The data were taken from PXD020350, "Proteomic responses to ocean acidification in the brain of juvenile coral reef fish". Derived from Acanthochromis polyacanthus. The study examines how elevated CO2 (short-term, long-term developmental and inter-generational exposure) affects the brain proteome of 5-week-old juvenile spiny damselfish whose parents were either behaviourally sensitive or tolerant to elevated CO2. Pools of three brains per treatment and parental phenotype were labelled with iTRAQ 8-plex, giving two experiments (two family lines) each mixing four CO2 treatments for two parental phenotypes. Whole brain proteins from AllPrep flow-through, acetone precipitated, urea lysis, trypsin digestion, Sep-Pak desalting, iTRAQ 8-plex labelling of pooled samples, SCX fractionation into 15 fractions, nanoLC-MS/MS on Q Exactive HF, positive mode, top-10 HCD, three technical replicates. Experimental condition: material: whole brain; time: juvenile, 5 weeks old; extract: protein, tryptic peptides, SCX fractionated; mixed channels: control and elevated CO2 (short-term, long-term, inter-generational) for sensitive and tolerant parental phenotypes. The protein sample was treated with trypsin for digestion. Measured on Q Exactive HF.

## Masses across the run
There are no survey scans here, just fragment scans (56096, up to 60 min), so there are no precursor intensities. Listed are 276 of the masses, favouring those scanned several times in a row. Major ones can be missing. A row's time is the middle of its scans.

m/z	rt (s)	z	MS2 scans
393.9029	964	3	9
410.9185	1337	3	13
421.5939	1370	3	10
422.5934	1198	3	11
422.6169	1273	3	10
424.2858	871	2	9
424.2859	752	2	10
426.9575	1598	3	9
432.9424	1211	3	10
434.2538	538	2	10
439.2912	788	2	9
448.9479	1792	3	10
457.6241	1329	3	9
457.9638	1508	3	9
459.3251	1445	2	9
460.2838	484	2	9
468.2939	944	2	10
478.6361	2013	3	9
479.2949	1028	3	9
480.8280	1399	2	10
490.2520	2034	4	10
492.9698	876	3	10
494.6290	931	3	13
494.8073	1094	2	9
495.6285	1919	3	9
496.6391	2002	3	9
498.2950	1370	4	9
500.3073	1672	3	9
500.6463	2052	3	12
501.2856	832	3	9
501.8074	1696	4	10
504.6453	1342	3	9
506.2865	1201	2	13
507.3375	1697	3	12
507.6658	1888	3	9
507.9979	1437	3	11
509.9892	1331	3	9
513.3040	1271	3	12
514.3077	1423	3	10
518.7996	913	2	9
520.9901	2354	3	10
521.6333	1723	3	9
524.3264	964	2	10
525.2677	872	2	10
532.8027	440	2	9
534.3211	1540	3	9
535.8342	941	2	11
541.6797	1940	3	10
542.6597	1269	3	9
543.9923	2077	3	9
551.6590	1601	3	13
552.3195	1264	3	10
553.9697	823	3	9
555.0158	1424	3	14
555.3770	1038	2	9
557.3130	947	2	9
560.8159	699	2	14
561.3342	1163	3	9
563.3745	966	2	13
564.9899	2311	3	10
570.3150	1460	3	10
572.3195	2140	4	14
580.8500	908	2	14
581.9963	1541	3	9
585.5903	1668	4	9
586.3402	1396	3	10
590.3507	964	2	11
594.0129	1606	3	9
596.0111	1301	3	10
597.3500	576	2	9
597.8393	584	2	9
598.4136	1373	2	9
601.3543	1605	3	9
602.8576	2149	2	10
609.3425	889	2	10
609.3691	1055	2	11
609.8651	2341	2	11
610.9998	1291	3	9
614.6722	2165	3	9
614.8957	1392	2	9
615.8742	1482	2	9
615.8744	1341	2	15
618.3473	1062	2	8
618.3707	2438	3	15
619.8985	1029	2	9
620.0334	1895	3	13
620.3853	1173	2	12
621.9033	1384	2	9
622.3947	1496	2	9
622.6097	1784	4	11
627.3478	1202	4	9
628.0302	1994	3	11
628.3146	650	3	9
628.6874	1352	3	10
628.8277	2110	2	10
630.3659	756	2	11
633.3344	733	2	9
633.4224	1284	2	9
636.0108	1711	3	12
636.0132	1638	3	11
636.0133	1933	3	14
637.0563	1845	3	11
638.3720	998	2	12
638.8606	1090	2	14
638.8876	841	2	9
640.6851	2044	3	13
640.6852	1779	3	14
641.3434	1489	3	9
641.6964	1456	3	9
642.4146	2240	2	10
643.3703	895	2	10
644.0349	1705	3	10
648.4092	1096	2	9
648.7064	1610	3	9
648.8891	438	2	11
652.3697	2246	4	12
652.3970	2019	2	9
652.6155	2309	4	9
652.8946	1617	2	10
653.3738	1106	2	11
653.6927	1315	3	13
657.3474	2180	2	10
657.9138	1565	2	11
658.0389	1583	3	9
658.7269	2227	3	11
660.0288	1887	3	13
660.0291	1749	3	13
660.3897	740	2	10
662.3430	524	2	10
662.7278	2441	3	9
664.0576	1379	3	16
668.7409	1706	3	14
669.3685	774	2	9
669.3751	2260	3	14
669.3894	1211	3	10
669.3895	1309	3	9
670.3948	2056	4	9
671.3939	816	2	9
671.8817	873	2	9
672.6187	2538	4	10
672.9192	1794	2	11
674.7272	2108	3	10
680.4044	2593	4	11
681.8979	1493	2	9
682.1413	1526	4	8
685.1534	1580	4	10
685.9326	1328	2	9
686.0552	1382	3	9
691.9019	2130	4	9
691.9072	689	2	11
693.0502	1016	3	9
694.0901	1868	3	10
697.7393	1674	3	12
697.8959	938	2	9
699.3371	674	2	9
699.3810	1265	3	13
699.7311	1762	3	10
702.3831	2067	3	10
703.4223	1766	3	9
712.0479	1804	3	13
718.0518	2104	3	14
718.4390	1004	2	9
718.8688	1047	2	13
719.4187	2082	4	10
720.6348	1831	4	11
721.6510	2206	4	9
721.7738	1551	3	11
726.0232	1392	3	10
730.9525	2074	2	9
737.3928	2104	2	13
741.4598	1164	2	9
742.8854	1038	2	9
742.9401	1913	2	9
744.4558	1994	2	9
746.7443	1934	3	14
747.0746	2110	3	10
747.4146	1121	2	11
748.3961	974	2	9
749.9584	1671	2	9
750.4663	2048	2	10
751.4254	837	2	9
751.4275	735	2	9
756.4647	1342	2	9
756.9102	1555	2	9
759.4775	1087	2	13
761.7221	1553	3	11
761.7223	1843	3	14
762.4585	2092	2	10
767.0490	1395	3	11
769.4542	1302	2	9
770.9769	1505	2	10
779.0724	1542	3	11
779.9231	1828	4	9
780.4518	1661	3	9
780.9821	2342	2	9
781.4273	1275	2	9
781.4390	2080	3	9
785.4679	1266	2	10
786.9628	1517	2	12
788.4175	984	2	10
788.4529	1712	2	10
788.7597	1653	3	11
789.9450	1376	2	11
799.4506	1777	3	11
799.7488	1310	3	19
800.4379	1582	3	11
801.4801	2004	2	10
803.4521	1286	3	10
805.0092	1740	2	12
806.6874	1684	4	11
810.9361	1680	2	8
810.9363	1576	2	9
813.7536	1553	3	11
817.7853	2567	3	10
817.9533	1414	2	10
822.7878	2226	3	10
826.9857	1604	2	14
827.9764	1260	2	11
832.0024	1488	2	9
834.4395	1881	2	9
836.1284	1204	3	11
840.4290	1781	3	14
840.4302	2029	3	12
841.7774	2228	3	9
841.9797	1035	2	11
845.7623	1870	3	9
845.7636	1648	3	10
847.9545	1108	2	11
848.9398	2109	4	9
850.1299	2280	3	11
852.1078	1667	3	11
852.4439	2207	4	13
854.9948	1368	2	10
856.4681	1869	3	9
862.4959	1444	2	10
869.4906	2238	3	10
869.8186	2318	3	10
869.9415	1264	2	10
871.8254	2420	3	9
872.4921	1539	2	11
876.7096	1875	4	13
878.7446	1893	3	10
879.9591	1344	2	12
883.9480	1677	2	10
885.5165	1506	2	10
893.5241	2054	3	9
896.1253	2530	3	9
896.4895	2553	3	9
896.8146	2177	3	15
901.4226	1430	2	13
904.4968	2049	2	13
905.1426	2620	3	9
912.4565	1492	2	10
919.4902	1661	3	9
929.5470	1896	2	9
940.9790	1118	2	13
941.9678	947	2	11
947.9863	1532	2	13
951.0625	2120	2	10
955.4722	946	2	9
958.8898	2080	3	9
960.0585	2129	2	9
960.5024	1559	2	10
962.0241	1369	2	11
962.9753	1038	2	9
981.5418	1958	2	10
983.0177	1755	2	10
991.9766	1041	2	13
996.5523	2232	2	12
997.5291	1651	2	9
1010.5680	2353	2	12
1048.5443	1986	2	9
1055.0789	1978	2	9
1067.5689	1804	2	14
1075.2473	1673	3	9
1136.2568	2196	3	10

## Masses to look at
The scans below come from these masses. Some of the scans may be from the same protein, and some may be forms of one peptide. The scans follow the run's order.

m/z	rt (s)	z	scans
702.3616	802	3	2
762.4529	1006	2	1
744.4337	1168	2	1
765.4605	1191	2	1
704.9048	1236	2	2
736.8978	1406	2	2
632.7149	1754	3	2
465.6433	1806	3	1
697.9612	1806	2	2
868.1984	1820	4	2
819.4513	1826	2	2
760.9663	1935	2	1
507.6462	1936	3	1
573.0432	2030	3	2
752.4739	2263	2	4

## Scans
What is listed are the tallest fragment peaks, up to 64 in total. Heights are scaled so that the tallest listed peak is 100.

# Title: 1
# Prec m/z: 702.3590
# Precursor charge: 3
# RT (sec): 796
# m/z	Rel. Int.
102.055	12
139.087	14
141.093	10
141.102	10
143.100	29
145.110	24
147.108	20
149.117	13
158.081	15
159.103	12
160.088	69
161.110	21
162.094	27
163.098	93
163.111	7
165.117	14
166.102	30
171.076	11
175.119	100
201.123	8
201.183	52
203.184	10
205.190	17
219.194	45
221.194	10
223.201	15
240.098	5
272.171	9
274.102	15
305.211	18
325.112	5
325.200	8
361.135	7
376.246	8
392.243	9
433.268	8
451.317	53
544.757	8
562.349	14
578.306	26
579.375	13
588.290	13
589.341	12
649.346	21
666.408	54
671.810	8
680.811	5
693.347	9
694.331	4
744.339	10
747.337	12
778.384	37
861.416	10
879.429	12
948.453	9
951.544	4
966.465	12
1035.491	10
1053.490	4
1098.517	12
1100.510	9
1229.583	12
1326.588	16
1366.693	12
Leading candidate: [iTRAQ8plex]-SGEAETSSTGDISQK[iTRAQ8plex]
Estimated confidence: very likely, 90%
Annotation:
* 451.32 = y1
* 579.38 = y2
* 666.41 = y3
* 951.54 = y6
* 392.24 = b1
* 578.31 = b3
* 649.35 = b4
* 778.38 = b5
* 879.43 = b6
* 966.47 = b7
* 1053.49 = b8
* 1326.59 = b11
* 562.35 = y2-NH3
* 861.42 = b6-H2O
* 948.45 = b7-H2O
* 1035.49 = b8-H2O
* 274.10 = int TGD
* 361.14 = int STGD
* 102.06 = imm(E)
* 305.21 = intact tag

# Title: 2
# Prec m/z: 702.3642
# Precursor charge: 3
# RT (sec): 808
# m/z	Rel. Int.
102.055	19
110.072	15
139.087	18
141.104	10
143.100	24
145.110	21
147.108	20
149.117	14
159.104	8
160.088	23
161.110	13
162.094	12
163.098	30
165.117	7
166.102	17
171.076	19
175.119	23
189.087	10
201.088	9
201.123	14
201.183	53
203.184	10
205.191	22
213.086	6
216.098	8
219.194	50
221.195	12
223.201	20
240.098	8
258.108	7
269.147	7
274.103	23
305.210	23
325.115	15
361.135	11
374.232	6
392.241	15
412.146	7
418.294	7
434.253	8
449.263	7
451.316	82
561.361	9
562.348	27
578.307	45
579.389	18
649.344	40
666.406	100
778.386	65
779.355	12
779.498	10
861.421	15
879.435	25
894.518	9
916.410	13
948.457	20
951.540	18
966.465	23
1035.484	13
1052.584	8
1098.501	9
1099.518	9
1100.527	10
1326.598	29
Same precursor as scan 1 and at about the same time. The peaks in common include scan 1's b4, b5, b6, b7, b11, y1, y3 and y6.
Leading candidate: [iTRAQ8plex]-SGEAETSSTGDISQK[iTRAQ8plex]
Estimated confidence: near certain, 99%
Annotation:
* 451.32 = y1
* 666.41 = y3
* 779.50 = y4
* 894.52 = y5
* 951.54 = y6
* 1052.58 = y7
* 392.24 = b1
* 449.26 = b2
* 578.31 = b3
* 649.34 = b4
* 778.39 = b5
* 879.44 = b6
* 966.47 = b7
* 1326.60 = b11
* 561.36 = y2-H2O
* 562.35 = y2-NH3
* 861.42 = b6-H2O
* 948.46 = b7-H2O
* 1035.48 = b8-H2O
* 171.08 = int TS-H2O
* 189.09 = int TS
* 201.09 = int EA
* 201.12 = int IS
* 216.10 = int SQ
* 240.10 = int GEA-H2O
* 258.11 = int GEA
* 274.10 = int TGD
* 361.14 = int STGD
* 102.06 = imm(E)
* 305.21 = intact tag

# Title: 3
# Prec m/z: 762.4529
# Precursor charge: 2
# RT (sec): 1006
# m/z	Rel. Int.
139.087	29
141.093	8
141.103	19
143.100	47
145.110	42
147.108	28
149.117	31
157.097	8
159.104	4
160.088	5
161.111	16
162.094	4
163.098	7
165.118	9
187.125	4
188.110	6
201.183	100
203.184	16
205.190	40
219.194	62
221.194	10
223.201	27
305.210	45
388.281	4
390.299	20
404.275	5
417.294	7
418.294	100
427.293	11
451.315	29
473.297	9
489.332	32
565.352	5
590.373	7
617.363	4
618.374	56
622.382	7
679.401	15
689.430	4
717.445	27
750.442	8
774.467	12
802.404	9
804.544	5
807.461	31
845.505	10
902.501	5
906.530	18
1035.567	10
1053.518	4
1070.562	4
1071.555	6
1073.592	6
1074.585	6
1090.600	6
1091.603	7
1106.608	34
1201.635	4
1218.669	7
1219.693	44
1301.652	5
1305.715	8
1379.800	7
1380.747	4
Leading candidate: [iTRAQ8plex]-IAEVGAGGNK[iTRAQ8plex]
Estimated confidence: near certain, 99%
Annotation:
* 451.32 = y1
* 565.35 = y2
* 622.38 = y3
* 679.40 = y4
* 750.44 = y5
* 807.46 = y6
* 906.53 = y7
* 1035.57 = y8
* 1106.61 = y9
* 418.29 = b1
* 489.33 = b2
* 618.37 = b3
* 717.45 = b4
* 774.47 = b5
* 845.51 = b6
* 1073.59 = b9
* 390.30 = a1
* 590.37 = a3
* 305.21 = intact tag

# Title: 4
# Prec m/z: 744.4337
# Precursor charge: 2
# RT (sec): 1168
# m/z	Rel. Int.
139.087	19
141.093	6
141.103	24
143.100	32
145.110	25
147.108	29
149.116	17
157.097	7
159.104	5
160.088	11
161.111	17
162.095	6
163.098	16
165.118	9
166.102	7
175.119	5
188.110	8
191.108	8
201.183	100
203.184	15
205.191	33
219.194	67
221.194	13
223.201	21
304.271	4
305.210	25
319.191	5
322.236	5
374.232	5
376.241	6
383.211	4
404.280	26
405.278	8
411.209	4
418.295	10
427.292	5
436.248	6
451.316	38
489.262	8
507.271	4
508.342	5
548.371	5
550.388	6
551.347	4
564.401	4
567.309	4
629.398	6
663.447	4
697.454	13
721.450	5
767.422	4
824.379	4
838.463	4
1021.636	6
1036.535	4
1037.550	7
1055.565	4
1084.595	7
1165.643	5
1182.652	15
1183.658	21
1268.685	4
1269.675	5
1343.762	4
Leading candidate: [iTRAQ8plex]-VFSEAAQK[iTRAQ8plex]
Estimated confidence: toss-up, 45%
Other candidates: [iTRAQ8plex]-VFTDAAQK[iTRAQ8plex] - long shot, 20%
Annotation (top candidate):
* 451.32 = y1
* 721.45 = y4
* 1084.60 = y7
* 404.28 = b1
* 551.35 = b2
* 767.42 = b4
* 838.46 = b5
* 1037.55 = b7
* 305.21 = intact tag

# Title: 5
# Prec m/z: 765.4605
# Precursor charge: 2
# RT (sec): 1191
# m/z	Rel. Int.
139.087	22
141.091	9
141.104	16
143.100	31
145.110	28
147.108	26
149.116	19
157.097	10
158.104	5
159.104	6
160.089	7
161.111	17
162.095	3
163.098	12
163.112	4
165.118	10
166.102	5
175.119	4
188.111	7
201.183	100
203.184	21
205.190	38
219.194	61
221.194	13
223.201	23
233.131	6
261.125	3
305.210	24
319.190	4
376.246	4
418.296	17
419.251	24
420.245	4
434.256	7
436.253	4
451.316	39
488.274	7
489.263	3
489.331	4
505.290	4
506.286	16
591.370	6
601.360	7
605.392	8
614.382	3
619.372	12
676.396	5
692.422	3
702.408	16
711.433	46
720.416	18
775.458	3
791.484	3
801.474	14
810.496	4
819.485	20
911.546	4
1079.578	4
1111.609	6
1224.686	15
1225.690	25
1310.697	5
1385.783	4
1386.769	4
Leading candidate: [iTRAQ8plex]-NSITVPYK[iTRAQ8plex]
Estimated confidence: near certain, 99%
Annotation:
* 451.32 = y1
* 614.38 = y2
* 711.43 = y3
* 810.50 = y4
* 911.55 = y5
* 419.25 = b1
* 506.29 = b2
* 619.37 = b3
* 720.42 = b4
* 819.49 = b5
* 488.27 = b2-H2O
* 489.26 = b2-NH3
* 601.36 = b3-H2O
* 702.41 = b4-H2O
* 801.47 = b5-H2O
* 591.37 = a3
* 692.42 = a4
* 791.48 = a5
* 305.21 = intact tag

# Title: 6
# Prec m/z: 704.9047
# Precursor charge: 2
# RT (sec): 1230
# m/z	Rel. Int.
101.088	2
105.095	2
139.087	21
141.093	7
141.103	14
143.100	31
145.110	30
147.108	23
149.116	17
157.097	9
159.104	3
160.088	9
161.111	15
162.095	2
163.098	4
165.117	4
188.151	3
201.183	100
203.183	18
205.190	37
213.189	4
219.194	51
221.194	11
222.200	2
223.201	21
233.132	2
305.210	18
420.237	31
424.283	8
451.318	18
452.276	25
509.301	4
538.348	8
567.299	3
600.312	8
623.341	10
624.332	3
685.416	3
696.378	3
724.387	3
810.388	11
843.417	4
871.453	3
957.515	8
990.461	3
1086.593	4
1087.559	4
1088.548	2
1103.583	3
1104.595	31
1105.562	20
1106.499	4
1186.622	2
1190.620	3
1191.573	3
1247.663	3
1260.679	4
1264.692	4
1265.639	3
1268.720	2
Leading candidate: [iTRAQ8plex]-FGNTFSK[iTRAQ8plex]
Estimated confidence: very likely, 90%
Annotation:
* 451.32 = y1
* 538.35 = y2
* 685.42 = y3
* 957.52 = y6
* 452.28 = b1
* 509.30 = b2
* 623.34 = b3
* 724.39 = b4
* 871.45 = b5
* 424.28 = a1
* 696.38 = precursor-NH3++
* 305.21 = intact tag

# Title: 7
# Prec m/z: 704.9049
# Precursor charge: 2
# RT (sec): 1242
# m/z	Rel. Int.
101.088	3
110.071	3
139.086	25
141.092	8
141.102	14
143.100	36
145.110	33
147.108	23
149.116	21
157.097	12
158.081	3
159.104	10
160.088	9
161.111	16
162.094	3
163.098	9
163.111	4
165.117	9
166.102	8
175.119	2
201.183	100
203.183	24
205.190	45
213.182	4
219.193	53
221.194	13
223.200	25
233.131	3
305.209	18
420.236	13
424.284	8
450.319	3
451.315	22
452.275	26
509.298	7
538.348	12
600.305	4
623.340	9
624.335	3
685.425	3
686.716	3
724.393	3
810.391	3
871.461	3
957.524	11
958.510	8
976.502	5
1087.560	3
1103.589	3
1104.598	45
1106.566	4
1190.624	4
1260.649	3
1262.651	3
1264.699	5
The same precursor as scan 6 and at about the same time. The peaks in common include that scan's b2, b3, b4, b5, y1, y2, y3 and y6.
Leading candidate: [iTRAQ8plex]-FGNTFSK[iTRAQ8plex]
Estimated confidence: near certain, 99%
Annotation:
* 451.32 = y1
* 538.35 = y2
* 685.43 = y3
* 957.52 = y6
* 452.28 = b1
* 509.30 = b2
* 623.34 = b3
* 724.39 = b4
* 871.46 = b5
* 958.51 = b6
* 424.28 = a1
* 305.21 = intact tag

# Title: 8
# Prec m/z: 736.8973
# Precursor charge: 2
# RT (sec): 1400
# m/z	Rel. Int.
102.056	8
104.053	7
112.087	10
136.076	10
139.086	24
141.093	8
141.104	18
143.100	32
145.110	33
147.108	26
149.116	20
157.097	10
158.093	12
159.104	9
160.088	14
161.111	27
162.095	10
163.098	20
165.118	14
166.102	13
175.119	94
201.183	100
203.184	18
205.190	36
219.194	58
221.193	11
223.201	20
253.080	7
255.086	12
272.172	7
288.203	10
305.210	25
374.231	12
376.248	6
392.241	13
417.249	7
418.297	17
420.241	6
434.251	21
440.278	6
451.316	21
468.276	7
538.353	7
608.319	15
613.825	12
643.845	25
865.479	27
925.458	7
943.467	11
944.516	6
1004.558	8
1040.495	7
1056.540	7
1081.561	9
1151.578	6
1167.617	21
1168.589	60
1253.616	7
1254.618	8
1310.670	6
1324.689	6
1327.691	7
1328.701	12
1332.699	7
Leading candidate: [iTRAQ8plex]-STDTSFILER
Estimated confidence: near certain, 99%
Annotation:
* 175.12 = y1
* 417.25 = y3
* 865.48 = y7
* 1081.56 = y9
* 392.24 = b1
* 608.32 = b3
* 943.47 = b6
* 1056.54 = b7
* 158.09 = y1-NH3
* 925.46 = b6-H2O
* 102.06 = imm(E)
* 112.09 = imm(R-NH3)
* 305.21 = intact tag

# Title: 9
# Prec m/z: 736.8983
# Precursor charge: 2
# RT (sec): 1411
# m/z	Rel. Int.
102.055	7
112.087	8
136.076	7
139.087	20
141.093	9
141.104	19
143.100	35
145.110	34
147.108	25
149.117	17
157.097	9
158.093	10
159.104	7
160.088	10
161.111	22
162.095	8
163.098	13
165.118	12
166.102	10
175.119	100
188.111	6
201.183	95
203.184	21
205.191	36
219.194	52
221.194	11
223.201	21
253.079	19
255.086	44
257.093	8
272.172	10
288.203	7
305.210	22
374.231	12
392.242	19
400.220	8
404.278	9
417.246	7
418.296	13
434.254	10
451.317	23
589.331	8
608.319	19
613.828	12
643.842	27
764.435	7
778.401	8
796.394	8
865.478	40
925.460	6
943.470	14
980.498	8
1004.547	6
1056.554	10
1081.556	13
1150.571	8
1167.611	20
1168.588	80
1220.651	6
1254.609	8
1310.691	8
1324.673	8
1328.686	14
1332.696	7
Same precursor as scan 8 and at about the same time. The peaks in common include that scan's b1, b3, b6, b7, y1, y3, y7 and y9.
Leading candidate: [iTRAQ8plex]-STDTSFILER
Estimated confidence: near certain, 99%
Annotation:
* 175.12 = y1
* 417.25 = y3
* 764.44 = y6
* 865.48 = y7
* 980.50 = y8
* 1081.56 = y9
* 392.24 = b1
* 608.32 = b3
* 796.39 = b5
* 943.47 = b6
* 1056.55 = b7
* 158.09 = y1-NH3
* 400.22 = y3-NH3
* 778.40 = b5-H2O
* 925.46 = b6-H2O
* 102.06 = imm(E)
* 112.09 = imm(R-NH3)
* 305.21 = intact tag

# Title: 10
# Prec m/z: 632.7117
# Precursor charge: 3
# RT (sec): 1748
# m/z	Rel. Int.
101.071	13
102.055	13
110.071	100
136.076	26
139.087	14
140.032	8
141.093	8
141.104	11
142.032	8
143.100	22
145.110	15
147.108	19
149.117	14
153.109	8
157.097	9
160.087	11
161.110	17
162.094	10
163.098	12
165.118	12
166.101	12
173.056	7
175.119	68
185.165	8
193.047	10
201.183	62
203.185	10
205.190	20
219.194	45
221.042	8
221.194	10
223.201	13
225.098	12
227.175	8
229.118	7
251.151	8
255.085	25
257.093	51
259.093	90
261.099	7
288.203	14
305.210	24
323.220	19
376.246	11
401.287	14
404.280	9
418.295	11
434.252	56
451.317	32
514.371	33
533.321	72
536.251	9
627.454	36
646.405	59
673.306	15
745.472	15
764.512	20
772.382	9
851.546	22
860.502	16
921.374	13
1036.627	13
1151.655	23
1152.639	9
Leading candidate: [iTRAQ8plex]-EVLVDGQSHLLLIR
Estimated confidence: near certain, 99%
Annotation:
* 175.12 = y1
* 288.20 = y2
* 401.29 = y3
* 514.37 = y4
* 627.45 = y5
* 764.51 = y6
* 851.55 = y7
* 1036.63 = y9
* 1151.66 = y10
* 434.25 = b1
* 533.32 = b2
* 646.41 = b3
* 745.47 = b4
* 860.50 = b5
* 173.06 = int DG
* 225.10 = int SH
* 227.18 = int LL
* 251.15 = int HL
* 101.07 = imm(Q)
* 102.06 = imm(E)
* 110.07 = imm(H)
* 305.21 = intact tag

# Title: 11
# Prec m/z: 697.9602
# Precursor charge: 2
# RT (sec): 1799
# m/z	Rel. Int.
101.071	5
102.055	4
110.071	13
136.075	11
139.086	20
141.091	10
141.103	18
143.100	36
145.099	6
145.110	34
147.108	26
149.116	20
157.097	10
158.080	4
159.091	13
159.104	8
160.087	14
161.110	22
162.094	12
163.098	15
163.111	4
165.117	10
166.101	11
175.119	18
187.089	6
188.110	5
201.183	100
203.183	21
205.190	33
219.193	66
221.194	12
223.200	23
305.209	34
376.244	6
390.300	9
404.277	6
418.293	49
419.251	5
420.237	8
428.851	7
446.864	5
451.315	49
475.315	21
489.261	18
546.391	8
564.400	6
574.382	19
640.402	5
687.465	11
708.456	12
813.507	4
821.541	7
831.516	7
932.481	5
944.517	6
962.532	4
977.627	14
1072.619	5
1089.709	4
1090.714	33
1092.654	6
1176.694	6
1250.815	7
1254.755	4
Leading candidate: [iTRAQ8plex]-LGVLGSLK[iTRAQ8plex]
Estimated confidence: near certain, 99%
Annotation:
* 451.32 = y1
* 564.40 = y2
* 708.46 = y4
* 821.54 = y5
* 977.63 = y7
* 418.29 = b1
* 475.32 = b2
* 574.38 = b3
* 687.47 = b4
* 831.52 = b6
* 813.51 = b6-H2O
* 390.30 = a1
* 546.39 = a3
* 305.21 = intact tag

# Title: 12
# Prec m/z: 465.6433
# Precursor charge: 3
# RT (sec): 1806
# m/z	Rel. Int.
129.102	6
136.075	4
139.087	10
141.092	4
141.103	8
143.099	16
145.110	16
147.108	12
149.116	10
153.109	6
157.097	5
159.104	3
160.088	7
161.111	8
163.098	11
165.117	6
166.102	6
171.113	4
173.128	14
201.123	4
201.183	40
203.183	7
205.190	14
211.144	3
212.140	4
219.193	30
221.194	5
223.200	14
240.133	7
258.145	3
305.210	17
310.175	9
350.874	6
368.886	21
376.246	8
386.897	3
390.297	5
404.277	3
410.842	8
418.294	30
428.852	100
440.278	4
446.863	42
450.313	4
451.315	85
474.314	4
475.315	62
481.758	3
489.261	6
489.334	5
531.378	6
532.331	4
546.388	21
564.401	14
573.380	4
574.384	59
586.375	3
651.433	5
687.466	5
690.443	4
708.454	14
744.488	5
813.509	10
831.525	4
The same neutral mass as scan 11, in a different charge state and at about the same time. Recurring here: that scan's b1, b2, b3, b4, b6, y1, y2 and y4.
Leading candidate: [iTRAQ8plex]-LGVLGSLK[iTRAQ8plex]
Estimated confidence: near certain, 99%
Annotation:
* 451.32 = y1
* 564.40 = y2
* 651.43 = y3
* 708.45 = y4
* 418.29 = b1
* 475.32 = b2
* 574.38 = b3
* 687.47 = b4
* 744.49 = b5
* 831.53 = b6
* 690.44 = y4-H2O
* 813.51 = b6-H2O
* 390.30 = a1
* 546.39 = a3
* 240.13 = int LGS-H2O
* 258.15 = int LGS
* 305.21 = intact tag

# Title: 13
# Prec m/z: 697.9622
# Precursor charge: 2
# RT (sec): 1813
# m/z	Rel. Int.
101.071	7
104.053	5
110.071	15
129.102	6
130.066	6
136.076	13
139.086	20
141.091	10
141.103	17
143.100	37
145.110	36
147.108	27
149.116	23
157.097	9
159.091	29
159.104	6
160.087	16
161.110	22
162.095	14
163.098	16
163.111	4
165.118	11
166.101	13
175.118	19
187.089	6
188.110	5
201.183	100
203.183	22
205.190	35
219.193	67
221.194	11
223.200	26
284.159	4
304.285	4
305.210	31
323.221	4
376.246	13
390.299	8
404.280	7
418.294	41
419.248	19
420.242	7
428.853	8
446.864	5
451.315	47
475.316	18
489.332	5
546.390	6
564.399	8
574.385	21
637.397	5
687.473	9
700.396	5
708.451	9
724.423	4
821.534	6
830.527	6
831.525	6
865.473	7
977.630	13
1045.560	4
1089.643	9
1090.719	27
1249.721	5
Same neutral mass as scan 12, in a different charge state and at about the same time. Recurring here: scan 12's b1, b2, b3, b4, b6, y1, y2 and y4.
Leading candidate: [iTRAQ8plex]-LGVLGSLK[iTRAQ8plex]
Estimated confidence: near certain, 99%
Annotation:
* 451.32 = y1
* 564.40 = y2
* 708.45 = y4
* 821.53 = y5
* 977.63 = y7
* 418.29 = b1
* 475.32 = b2
* 574.39 = b3
* 687.47 = b4
* 831.53 = b6
* 390.30 = a1
* 546.39 = a3
* 305.21 = intact tag

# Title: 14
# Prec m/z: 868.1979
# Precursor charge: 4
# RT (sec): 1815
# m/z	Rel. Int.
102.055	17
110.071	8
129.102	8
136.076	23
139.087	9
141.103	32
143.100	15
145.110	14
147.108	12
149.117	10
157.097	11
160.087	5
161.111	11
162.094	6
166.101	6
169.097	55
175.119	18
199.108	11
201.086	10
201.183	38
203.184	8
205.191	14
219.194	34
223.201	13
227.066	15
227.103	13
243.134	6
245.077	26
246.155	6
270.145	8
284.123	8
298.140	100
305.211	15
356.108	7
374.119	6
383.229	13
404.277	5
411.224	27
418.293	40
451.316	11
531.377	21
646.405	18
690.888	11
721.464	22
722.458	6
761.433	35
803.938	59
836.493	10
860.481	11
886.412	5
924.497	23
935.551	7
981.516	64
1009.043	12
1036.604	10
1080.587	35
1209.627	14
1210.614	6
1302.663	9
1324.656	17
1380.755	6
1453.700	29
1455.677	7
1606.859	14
Leading candidate: [iTRAQ8plex]-LIDDYGVEDEPAELPEGSSLTVDNK[iTRAQ8plex]R
Estimated confidence: near certain, 99%
Annotation:
* 175.12 = y1
* 721.46 = y3
* 836.49 = y4
* 935.55 = y5
* 1036.60 = y6
* 1380.76 = y10
* 690.89 = y10++
* 1606.86 = y12
* 803.94 = y12++
* 860.48 = y13++
* 1009.04 = y16++
* 418.29 = b1
* 531.38 = b2
* 646.41 = b3
* 761.43 = b4
* 924.50 = b5
* 981.52 = b6
* 1080.59 = b7
* 1209.63 = b8
* 1324.66 = b9
* 1453.70 = b10
* 129.10 = int GV-CO
* 141.10 = int PA-CO
* 157.10 = int GV
* 169.10 = int PA
* 199.11 = int EP-CO
* 201.09 = int AE
* 227.07 = int ED-H2O
* 227.10 = int EP
* 243.13 = int EL
* 245.08 = int ED
* 284.12 = int PEG
* 298.14 = int EPA
* 356.11 = int EDE-H2O
* 374.12 = int EDE
* 411.22 = int PAEL
* 102.06 = imm(E)
* 136.08 = imm(Y)
* 305.21 = intact tag

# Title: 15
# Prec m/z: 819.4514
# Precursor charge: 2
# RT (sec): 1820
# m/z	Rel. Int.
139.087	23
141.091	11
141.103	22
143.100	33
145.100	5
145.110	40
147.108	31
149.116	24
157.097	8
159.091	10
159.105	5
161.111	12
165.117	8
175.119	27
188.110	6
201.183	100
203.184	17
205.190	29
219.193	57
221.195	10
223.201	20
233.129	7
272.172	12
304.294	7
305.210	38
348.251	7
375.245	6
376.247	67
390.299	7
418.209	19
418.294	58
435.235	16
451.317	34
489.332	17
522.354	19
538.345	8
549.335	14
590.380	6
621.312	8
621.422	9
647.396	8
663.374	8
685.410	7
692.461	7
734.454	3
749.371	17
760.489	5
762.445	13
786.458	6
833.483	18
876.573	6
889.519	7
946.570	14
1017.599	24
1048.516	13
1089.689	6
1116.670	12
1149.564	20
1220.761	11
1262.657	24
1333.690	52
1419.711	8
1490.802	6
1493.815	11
Leading candidate: [iTRAQ8plex]-ALTGIEQWPYR
Estimated confidence: near certain, 99%
Annotation:
* 175.12 = y1
* 435.24 = y3
* 621.31 = y4
* 749.37 = y5
* 1048.52 = y8
* 1149.56 = y9
* 1262.66 = y10
* 376.25 = b1
* 489.33 = b2
* 590.38 = b3
* 647.40 = b4
* 760.49 = b5
* 889.52 = b6
* 1017.60 = b7
* 418.21 = y3-NH3
* 348.25 = a1
* 159.09 = imm(W)
* 305.21 = intact tag
Further peaks fit a co-eluting peptide: [iTRAQ8plex]-IMGGVALAVAK[iTRAQ8plex] (2+), giving y1 451.32, y2 522.35, b2 549.34, y3 621.42, b4 663.37, y4 692.46, b5 762.45, b6 833.48, b7 946.57, y9 1089.69, b9 1116.67

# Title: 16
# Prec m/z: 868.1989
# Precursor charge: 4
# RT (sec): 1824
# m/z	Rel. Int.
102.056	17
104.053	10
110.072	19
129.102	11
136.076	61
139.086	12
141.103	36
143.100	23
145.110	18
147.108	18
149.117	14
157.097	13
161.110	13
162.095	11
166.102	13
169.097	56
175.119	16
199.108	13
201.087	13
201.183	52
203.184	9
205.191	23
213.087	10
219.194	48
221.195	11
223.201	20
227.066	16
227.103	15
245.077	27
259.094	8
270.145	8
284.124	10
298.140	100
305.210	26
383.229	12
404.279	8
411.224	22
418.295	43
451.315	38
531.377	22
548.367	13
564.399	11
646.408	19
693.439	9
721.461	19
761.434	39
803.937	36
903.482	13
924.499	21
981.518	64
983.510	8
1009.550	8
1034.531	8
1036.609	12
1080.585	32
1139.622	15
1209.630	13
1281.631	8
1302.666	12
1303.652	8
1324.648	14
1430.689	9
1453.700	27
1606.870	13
The same precursor as scan 14 and at about the same time. Shared peaks include scan 14's b8, b9, b10, y1, y3, y6, y12 and y12++.
Leading candidate: [iTRAQ8plex]-LIDDYGVEDEPAELPEGSSLTVDNK[iTRAQ8plex]R
Estimated confidence: near certain, 99%
Annotation:
* 175.12 = y1
* 721.46 = y3
* 1036.61 = y6
* 1606.87 = y12
* 803.94 = y12++
* 418.30 = b1
* 531.38 = b2
* 646.41 = b3
* 761.43 = b4
* 924.50 = b5
* 981.52 = b6
* 1080.59 = b7
* 1209.63 = b8
* 1324.65 = b9
* 1453.70 = b10
* 284.12 = int PEG
* 298.14 = int EPA
* 411.22 = int PAEL
* 102.06 = imm(E)
* 136.08 = imm(Y)

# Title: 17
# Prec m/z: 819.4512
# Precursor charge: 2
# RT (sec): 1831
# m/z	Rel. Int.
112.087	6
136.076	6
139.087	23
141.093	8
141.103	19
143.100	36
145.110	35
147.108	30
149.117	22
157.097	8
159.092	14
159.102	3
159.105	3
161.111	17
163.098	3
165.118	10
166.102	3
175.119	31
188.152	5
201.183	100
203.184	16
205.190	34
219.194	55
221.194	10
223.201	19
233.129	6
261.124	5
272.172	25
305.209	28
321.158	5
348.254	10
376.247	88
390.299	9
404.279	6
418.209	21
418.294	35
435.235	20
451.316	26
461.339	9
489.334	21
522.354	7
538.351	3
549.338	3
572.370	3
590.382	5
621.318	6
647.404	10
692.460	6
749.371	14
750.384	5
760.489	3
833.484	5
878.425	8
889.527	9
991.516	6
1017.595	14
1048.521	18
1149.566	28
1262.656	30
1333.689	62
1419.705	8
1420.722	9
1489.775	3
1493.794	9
Same precursor as scan 15 and at about the same time. The peaks in common include scan 15's b7, y1, y3, y4, y5, y8, y9 and y10.
Leading candidate: [iTRAQ8plex]-ALTGIEQWPYR
Estimated confidence: near certain, 99%
Annotation:
* 175.12 = y1
* 435.24 = y3
* 621.32 = y4
* 749.37 = y5
* 878.43 = y6
* 991.52 = y7
* 1048.52 = y8
* 1149.57 = y9
* 1262.66 = y10
* 376.25 = b1
* 489.33 = b2
* 590.38 = b3
* 647.40 = b4
* 760.49 = b5
* 889.53 = b6
* 1017.60 = b7
* 321.16 = y2-NH3
* 418.21 = y3-NH3
* 572.37 = b3-H2O
* 348.25 = a1
* 461.34 = a2
* 112.09 = imm(R-NH3)
* 136.08 = imm(Y)
* 159.09 = imm(W)

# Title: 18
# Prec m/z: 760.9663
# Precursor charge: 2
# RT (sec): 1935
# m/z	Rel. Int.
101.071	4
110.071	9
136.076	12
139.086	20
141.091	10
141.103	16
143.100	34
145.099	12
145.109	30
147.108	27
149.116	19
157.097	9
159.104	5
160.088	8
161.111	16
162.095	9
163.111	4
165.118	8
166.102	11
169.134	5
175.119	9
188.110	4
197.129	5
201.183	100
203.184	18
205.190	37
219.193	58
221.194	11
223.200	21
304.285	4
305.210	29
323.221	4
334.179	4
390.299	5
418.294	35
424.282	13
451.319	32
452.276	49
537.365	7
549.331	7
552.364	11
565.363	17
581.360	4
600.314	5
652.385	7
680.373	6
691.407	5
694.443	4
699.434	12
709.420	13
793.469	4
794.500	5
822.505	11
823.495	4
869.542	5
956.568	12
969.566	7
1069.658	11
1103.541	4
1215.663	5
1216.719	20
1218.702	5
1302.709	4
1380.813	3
Leading candidate: [iTRAQ8plex]-FISGIFTK[iTRAQ8plex]
Estimated confidence: near certain, 99%
Annotation:
* 451.32 = y1
* 552.36 = y2
* 699.43 = y3
* 869.54 = y5
* 956.57 = y6
* 1069.66 = y7
* 452.28 = b1
* 565.36 = b2
* 652.39 = b3
* 709.42 = b4
* 822.51 = b5
* 969.57 = b6
* 794.50 = y4-H2O
* 691.41 = b4-H2O
* 424.28 = a1
* 537.37 = a2
* 305.21 = intact tag

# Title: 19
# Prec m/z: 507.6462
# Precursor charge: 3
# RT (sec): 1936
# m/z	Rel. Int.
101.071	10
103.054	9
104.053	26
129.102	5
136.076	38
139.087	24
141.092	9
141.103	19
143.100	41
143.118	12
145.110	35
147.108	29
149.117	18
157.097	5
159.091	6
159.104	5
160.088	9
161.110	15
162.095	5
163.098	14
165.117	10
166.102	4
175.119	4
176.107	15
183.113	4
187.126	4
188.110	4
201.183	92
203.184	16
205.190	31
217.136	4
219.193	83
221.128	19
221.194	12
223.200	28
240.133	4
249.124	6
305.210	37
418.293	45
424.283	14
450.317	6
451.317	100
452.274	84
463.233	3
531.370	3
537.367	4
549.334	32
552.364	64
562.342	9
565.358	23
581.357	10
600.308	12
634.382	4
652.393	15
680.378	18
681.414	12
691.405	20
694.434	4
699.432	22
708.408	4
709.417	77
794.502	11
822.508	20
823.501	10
Same neutral mass as scan 18, at another charge and at about the same time. Recurring here: that scan's b1, b2, b3, b4, b5, y1, y2 and y3.
Leading candidate: [iTRAQ8plex]-FISGIFTK[iTRAQ8plex]
Estimated confidence: near certain, 99%
Annotation:
* 451.32 = y1
* 552.36 = y2
* 699.43 = y3
* 452.27 = b1
* 565.36 = b2
* 652.39 = b3
* 709.42 = b4
* 822.51 = b5
* 681.41 = y3-H2O
* 794.50 = y4-H2O
* 634.38 = b3-H2O
* 691.41 = b4-H2O
* 424.28 = a1
* 537.37 = a2
* 305.21 = intact tag

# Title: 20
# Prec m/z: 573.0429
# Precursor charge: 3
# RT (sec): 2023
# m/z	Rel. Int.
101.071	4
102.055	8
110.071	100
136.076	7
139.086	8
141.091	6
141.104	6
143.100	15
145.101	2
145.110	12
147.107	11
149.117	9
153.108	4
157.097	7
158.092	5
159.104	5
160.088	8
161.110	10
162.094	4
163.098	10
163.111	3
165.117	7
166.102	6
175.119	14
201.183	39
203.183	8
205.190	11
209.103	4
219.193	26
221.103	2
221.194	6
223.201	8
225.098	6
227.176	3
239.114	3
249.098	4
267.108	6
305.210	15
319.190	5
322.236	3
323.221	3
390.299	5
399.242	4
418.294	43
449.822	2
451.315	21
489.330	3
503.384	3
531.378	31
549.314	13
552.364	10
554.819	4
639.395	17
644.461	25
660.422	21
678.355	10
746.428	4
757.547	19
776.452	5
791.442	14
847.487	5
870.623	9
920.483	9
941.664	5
Leading candidate: [iTRAQ8plex]-LLLLLAHSTK[iTRAQ8plex]
Estimated confidence: near certain, 99%
Annotation:
* 451.32 = y1
* 552.36 = y2
* 639.40 = y3
* 776.45 = y4
* 847.49 = y5
* 418.29 = b1
* 531.38 = b2
* 644.46 = b3
* 757.55 = b4
* 870.62 = b5
* 941.66 = b6
* 390.30 = a1
* 503.38 = a2
* 209.10 = int AH
* 225.10 = int HS
* 227.18 = int LL
* 110.07 = imm(H)
* 305.21 = intact tag

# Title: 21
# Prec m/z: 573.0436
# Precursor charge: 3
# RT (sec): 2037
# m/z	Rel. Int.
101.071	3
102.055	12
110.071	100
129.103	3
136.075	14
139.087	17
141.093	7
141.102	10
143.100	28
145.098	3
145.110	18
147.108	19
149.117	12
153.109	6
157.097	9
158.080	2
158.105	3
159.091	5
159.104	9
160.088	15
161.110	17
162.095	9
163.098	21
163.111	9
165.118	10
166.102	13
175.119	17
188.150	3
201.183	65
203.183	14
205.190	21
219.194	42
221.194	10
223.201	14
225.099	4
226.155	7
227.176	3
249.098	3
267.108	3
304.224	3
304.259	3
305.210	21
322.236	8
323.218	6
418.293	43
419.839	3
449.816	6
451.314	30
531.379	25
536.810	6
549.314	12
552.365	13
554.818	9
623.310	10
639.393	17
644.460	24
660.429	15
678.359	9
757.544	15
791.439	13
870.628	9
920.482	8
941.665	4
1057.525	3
Same precursor as scan 20 and at about the same time. Recurring here: scan 20's b2, b3, b4, b5, b6, y1, y2 and y3.
Leading candidate: [iTRAQ8plex]-LLLLLAHSTK[iTRAQ8plex]
Estimated confidence: near certain, 99%
Annotation:
* 451.31 = y1
* 552.37 = y2
* 639.39 = y3
* 418.29 = b1
* 531.38 = b2
* 644.46 = b3
* 757.54 = b4
* 870.63 = b5
* 941.67 = b6
* 110.07 = imm(H)
* 305.21 = intact tag

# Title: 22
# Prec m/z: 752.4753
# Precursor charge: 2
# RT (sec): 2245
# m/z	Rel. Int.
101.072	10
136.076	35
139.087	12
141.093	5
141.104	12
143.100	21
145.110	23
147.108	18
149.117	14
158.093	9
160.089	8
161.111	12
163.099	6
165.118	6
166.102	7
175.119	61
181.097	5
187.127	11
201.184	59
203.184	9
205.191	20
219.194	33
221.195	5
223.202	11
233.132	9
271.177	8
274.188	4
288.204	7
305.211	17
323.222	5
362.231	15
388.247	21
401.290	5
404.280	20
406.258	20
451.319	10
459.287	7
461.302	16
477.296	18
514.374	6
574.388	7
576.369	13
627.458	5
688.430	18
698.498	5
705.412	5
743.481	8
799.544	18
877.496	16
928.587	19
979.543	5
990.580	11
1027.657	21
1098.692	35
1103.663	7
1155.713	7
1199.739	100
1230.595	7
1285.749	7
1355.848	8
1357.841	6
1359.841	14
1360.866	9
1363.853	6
Leading candidate: [iTRAQ8plex]-TAVETAILLLR
Estimated confidence: near certain, 99%
Annotation:
* 175.12 = y1
* 288.20 = y2
* 401.29 = y3
* 514.37 = y4
* 627.46 = y5
* 698.50 = y6
* 799.54 = y7
* 928.59 = y8
* 1027.66 = y9
* 1098.69 = y10
* 406.26 = b1
* 477.30 = b2
* 576.37 = b3
* 705.41 = b4
* 877.50 = b6
* 990.58 = b7
* 1103.66 = b8
* 158.09 = y1-NH3
* 271.18 = y2-NH3
* 459.29 = b2-H2O
* 305.21 = intact tag

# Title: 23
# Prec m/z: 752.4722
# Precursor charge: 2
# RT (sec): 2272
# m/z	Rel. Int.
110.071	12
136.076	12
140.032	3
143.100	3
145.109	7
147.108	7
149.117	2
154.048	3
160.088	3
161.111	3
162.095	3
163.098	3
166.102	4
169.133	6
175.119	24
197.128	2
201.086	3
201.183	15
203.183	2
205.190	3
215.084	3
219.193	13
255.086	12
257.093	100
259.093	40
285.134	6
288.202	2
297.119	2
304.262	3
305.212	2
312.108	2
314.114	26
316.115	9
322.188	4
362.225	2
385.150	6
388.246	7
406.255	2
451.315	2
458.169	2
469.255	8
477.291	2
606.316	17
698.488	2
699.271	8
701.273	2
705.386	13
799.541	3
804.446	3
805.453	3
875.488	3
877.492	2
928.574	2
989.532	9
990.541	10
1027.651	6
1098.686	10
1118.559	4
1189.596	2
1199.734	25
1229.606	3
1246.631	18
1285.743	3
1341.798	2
Same precursor as scan 22 and at about the same time. Shared peaks include scan 22's b6, y1, y2, y6, y7, y8, y9 and y10.
Leading candidate: [iTRAQ8plex]-TAVETAILLLR
Estimated confidence: very likely, 90%
Annotation:
* 175.12 = y1
* 288.20 = y2
* 698.49 = y6
* 799.54 = y7
* 928.57 = y8
* 1027.65 = y9
* 1098.69 = y10
* 406.26 = b1
* 477.29 = b2
* 877.49 = b6
* 305.21 = intact tag

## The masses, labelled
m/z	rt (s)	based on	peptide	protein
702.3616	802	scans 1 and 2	[iTRAQ8plex]-SGEAETSSTGDISQK[iTRAQ8plex]	Single-stranded DNA binding protein 1 (A0A3Q1GMN6)
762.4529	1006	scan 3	[iTRAQ8plex]-IAEVGAGGNK[iTRAQ8plex]	Purine rich element binding protein A (A0A3Q1FHH4)
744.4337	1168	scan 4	[iTRAQ8plex]-VFSEAAQK[iTRAQ8plex] (only a guess)	ArfGAP with GTPase domain, ankyrin repeat and PH domain 2 (A0A3Q1EMY0), if the peptide is right
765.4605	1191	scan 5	[iTRAQ8plex]-NSITVPYK[iTRAQ8plex]	Purine rich element binding protein A (A0A3Q1FHH4)
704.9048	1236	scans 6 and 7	[iTRAQ8plex]-FGNTFSK[iTRAQ8plex]	Purine rich element binding protein A (A0A3Q1FHH4)
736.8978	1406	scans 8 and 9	[iTRAQ8plex]-STDTSFILER	Single-stranded DNA binding protein 1 (A0A3Q1GMN6)
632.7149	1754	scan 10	[iTRAQ8plex]-EVLVDGQSHLLLIR	ArfGAP with GTPase domain, ankyrin repeat and PH domain 2 (A0A3Q1EMY0)
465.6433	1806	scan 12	[iTRAQ8plex]-LGVLGSLK[iTRAQ8plex]	ArfGAP with GTPase domain, ankyrin repeat and PH domain 2 (A0A3Q1EMY0)
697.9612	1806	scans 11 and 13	[iTRAQ8plex]-LGVLGSLK[iTRAQ8plex]	ArfGAP with GTPase domain, ankyrin repeat and PH domain 2 (A0A3Q1EMY0)
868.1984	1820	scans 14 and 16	[iTRAQ8plex]-LIDDYGVEDEPAELPEGSSLTVDNK[iTRAQ8plex]R	Purine rich element binding protein A (A0A3Q1FHH4)
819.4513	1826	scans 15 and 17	[iTRAQ8plex]-ALTGIEQWPYR	T-complex protein 1 subunit gamma (A0A3Q1FDG3)
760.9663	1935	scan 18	[iTRAQ8plex]-FISGIFTK[iTRAQ8plex]	ArfGAP with GTPase domain, ankyrin repeat and PH domain 2 (A0A3Q1EMY0)
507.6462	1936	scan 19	[iTRAQ8plex]-FISGIFTK[iTRAQ8plex]	ArfGAP with GTPase domain, ankyrin repeat and PH domain 2 (A0A3Q1EMY0)
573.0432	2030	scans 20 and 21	[iTRAQ8plex]-LLLLLAHSTK[iTRAQ8plex]	ArfGAP with GTPase domain, ankyrin repeat and PH domain 2 (A0A3Q1EMY0)
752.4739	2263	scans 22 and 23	[iTRAQ8plex]-TAVETAILLLR	T-complex protein 1 subunit gamma (A0A3Q1FDG3)

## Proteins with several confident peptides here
- Scans 1, 2, 8 and 9: 2 peptides of Single-stranded DNA binding protein 1 (A0A3Q1GMN6). These scans cover residues 18-27 and 66-80 of its 147 residues.
- Scans 3, 5, 6, 7, 14 and 16: 4 peptides of Purine rich element binding protein A (A0A3Q1FHH4). These scans cover residues 130-139, 244-269, 294-301 and 306-312 of its 346 residues.
- Scans 10, 11, 12, 13, 18, 19, 20 and 21: 4 peptides of ArfGAP with GTPase domain, ankyrin repeat and PH domain 2 (A0A3Q1EMY0). These scans cover residues 315-322, 367-374, 403-416 and 1038-1047 of its 1150 residues. Scan 4 may belong here too.
- Scans 15, 17, 22 and 23: 2 peptides of T-complex protein 1 subunit gamma (A0A3Q1FDG3). These scans cover residues 427-437 and 507-517 of its 540 residues.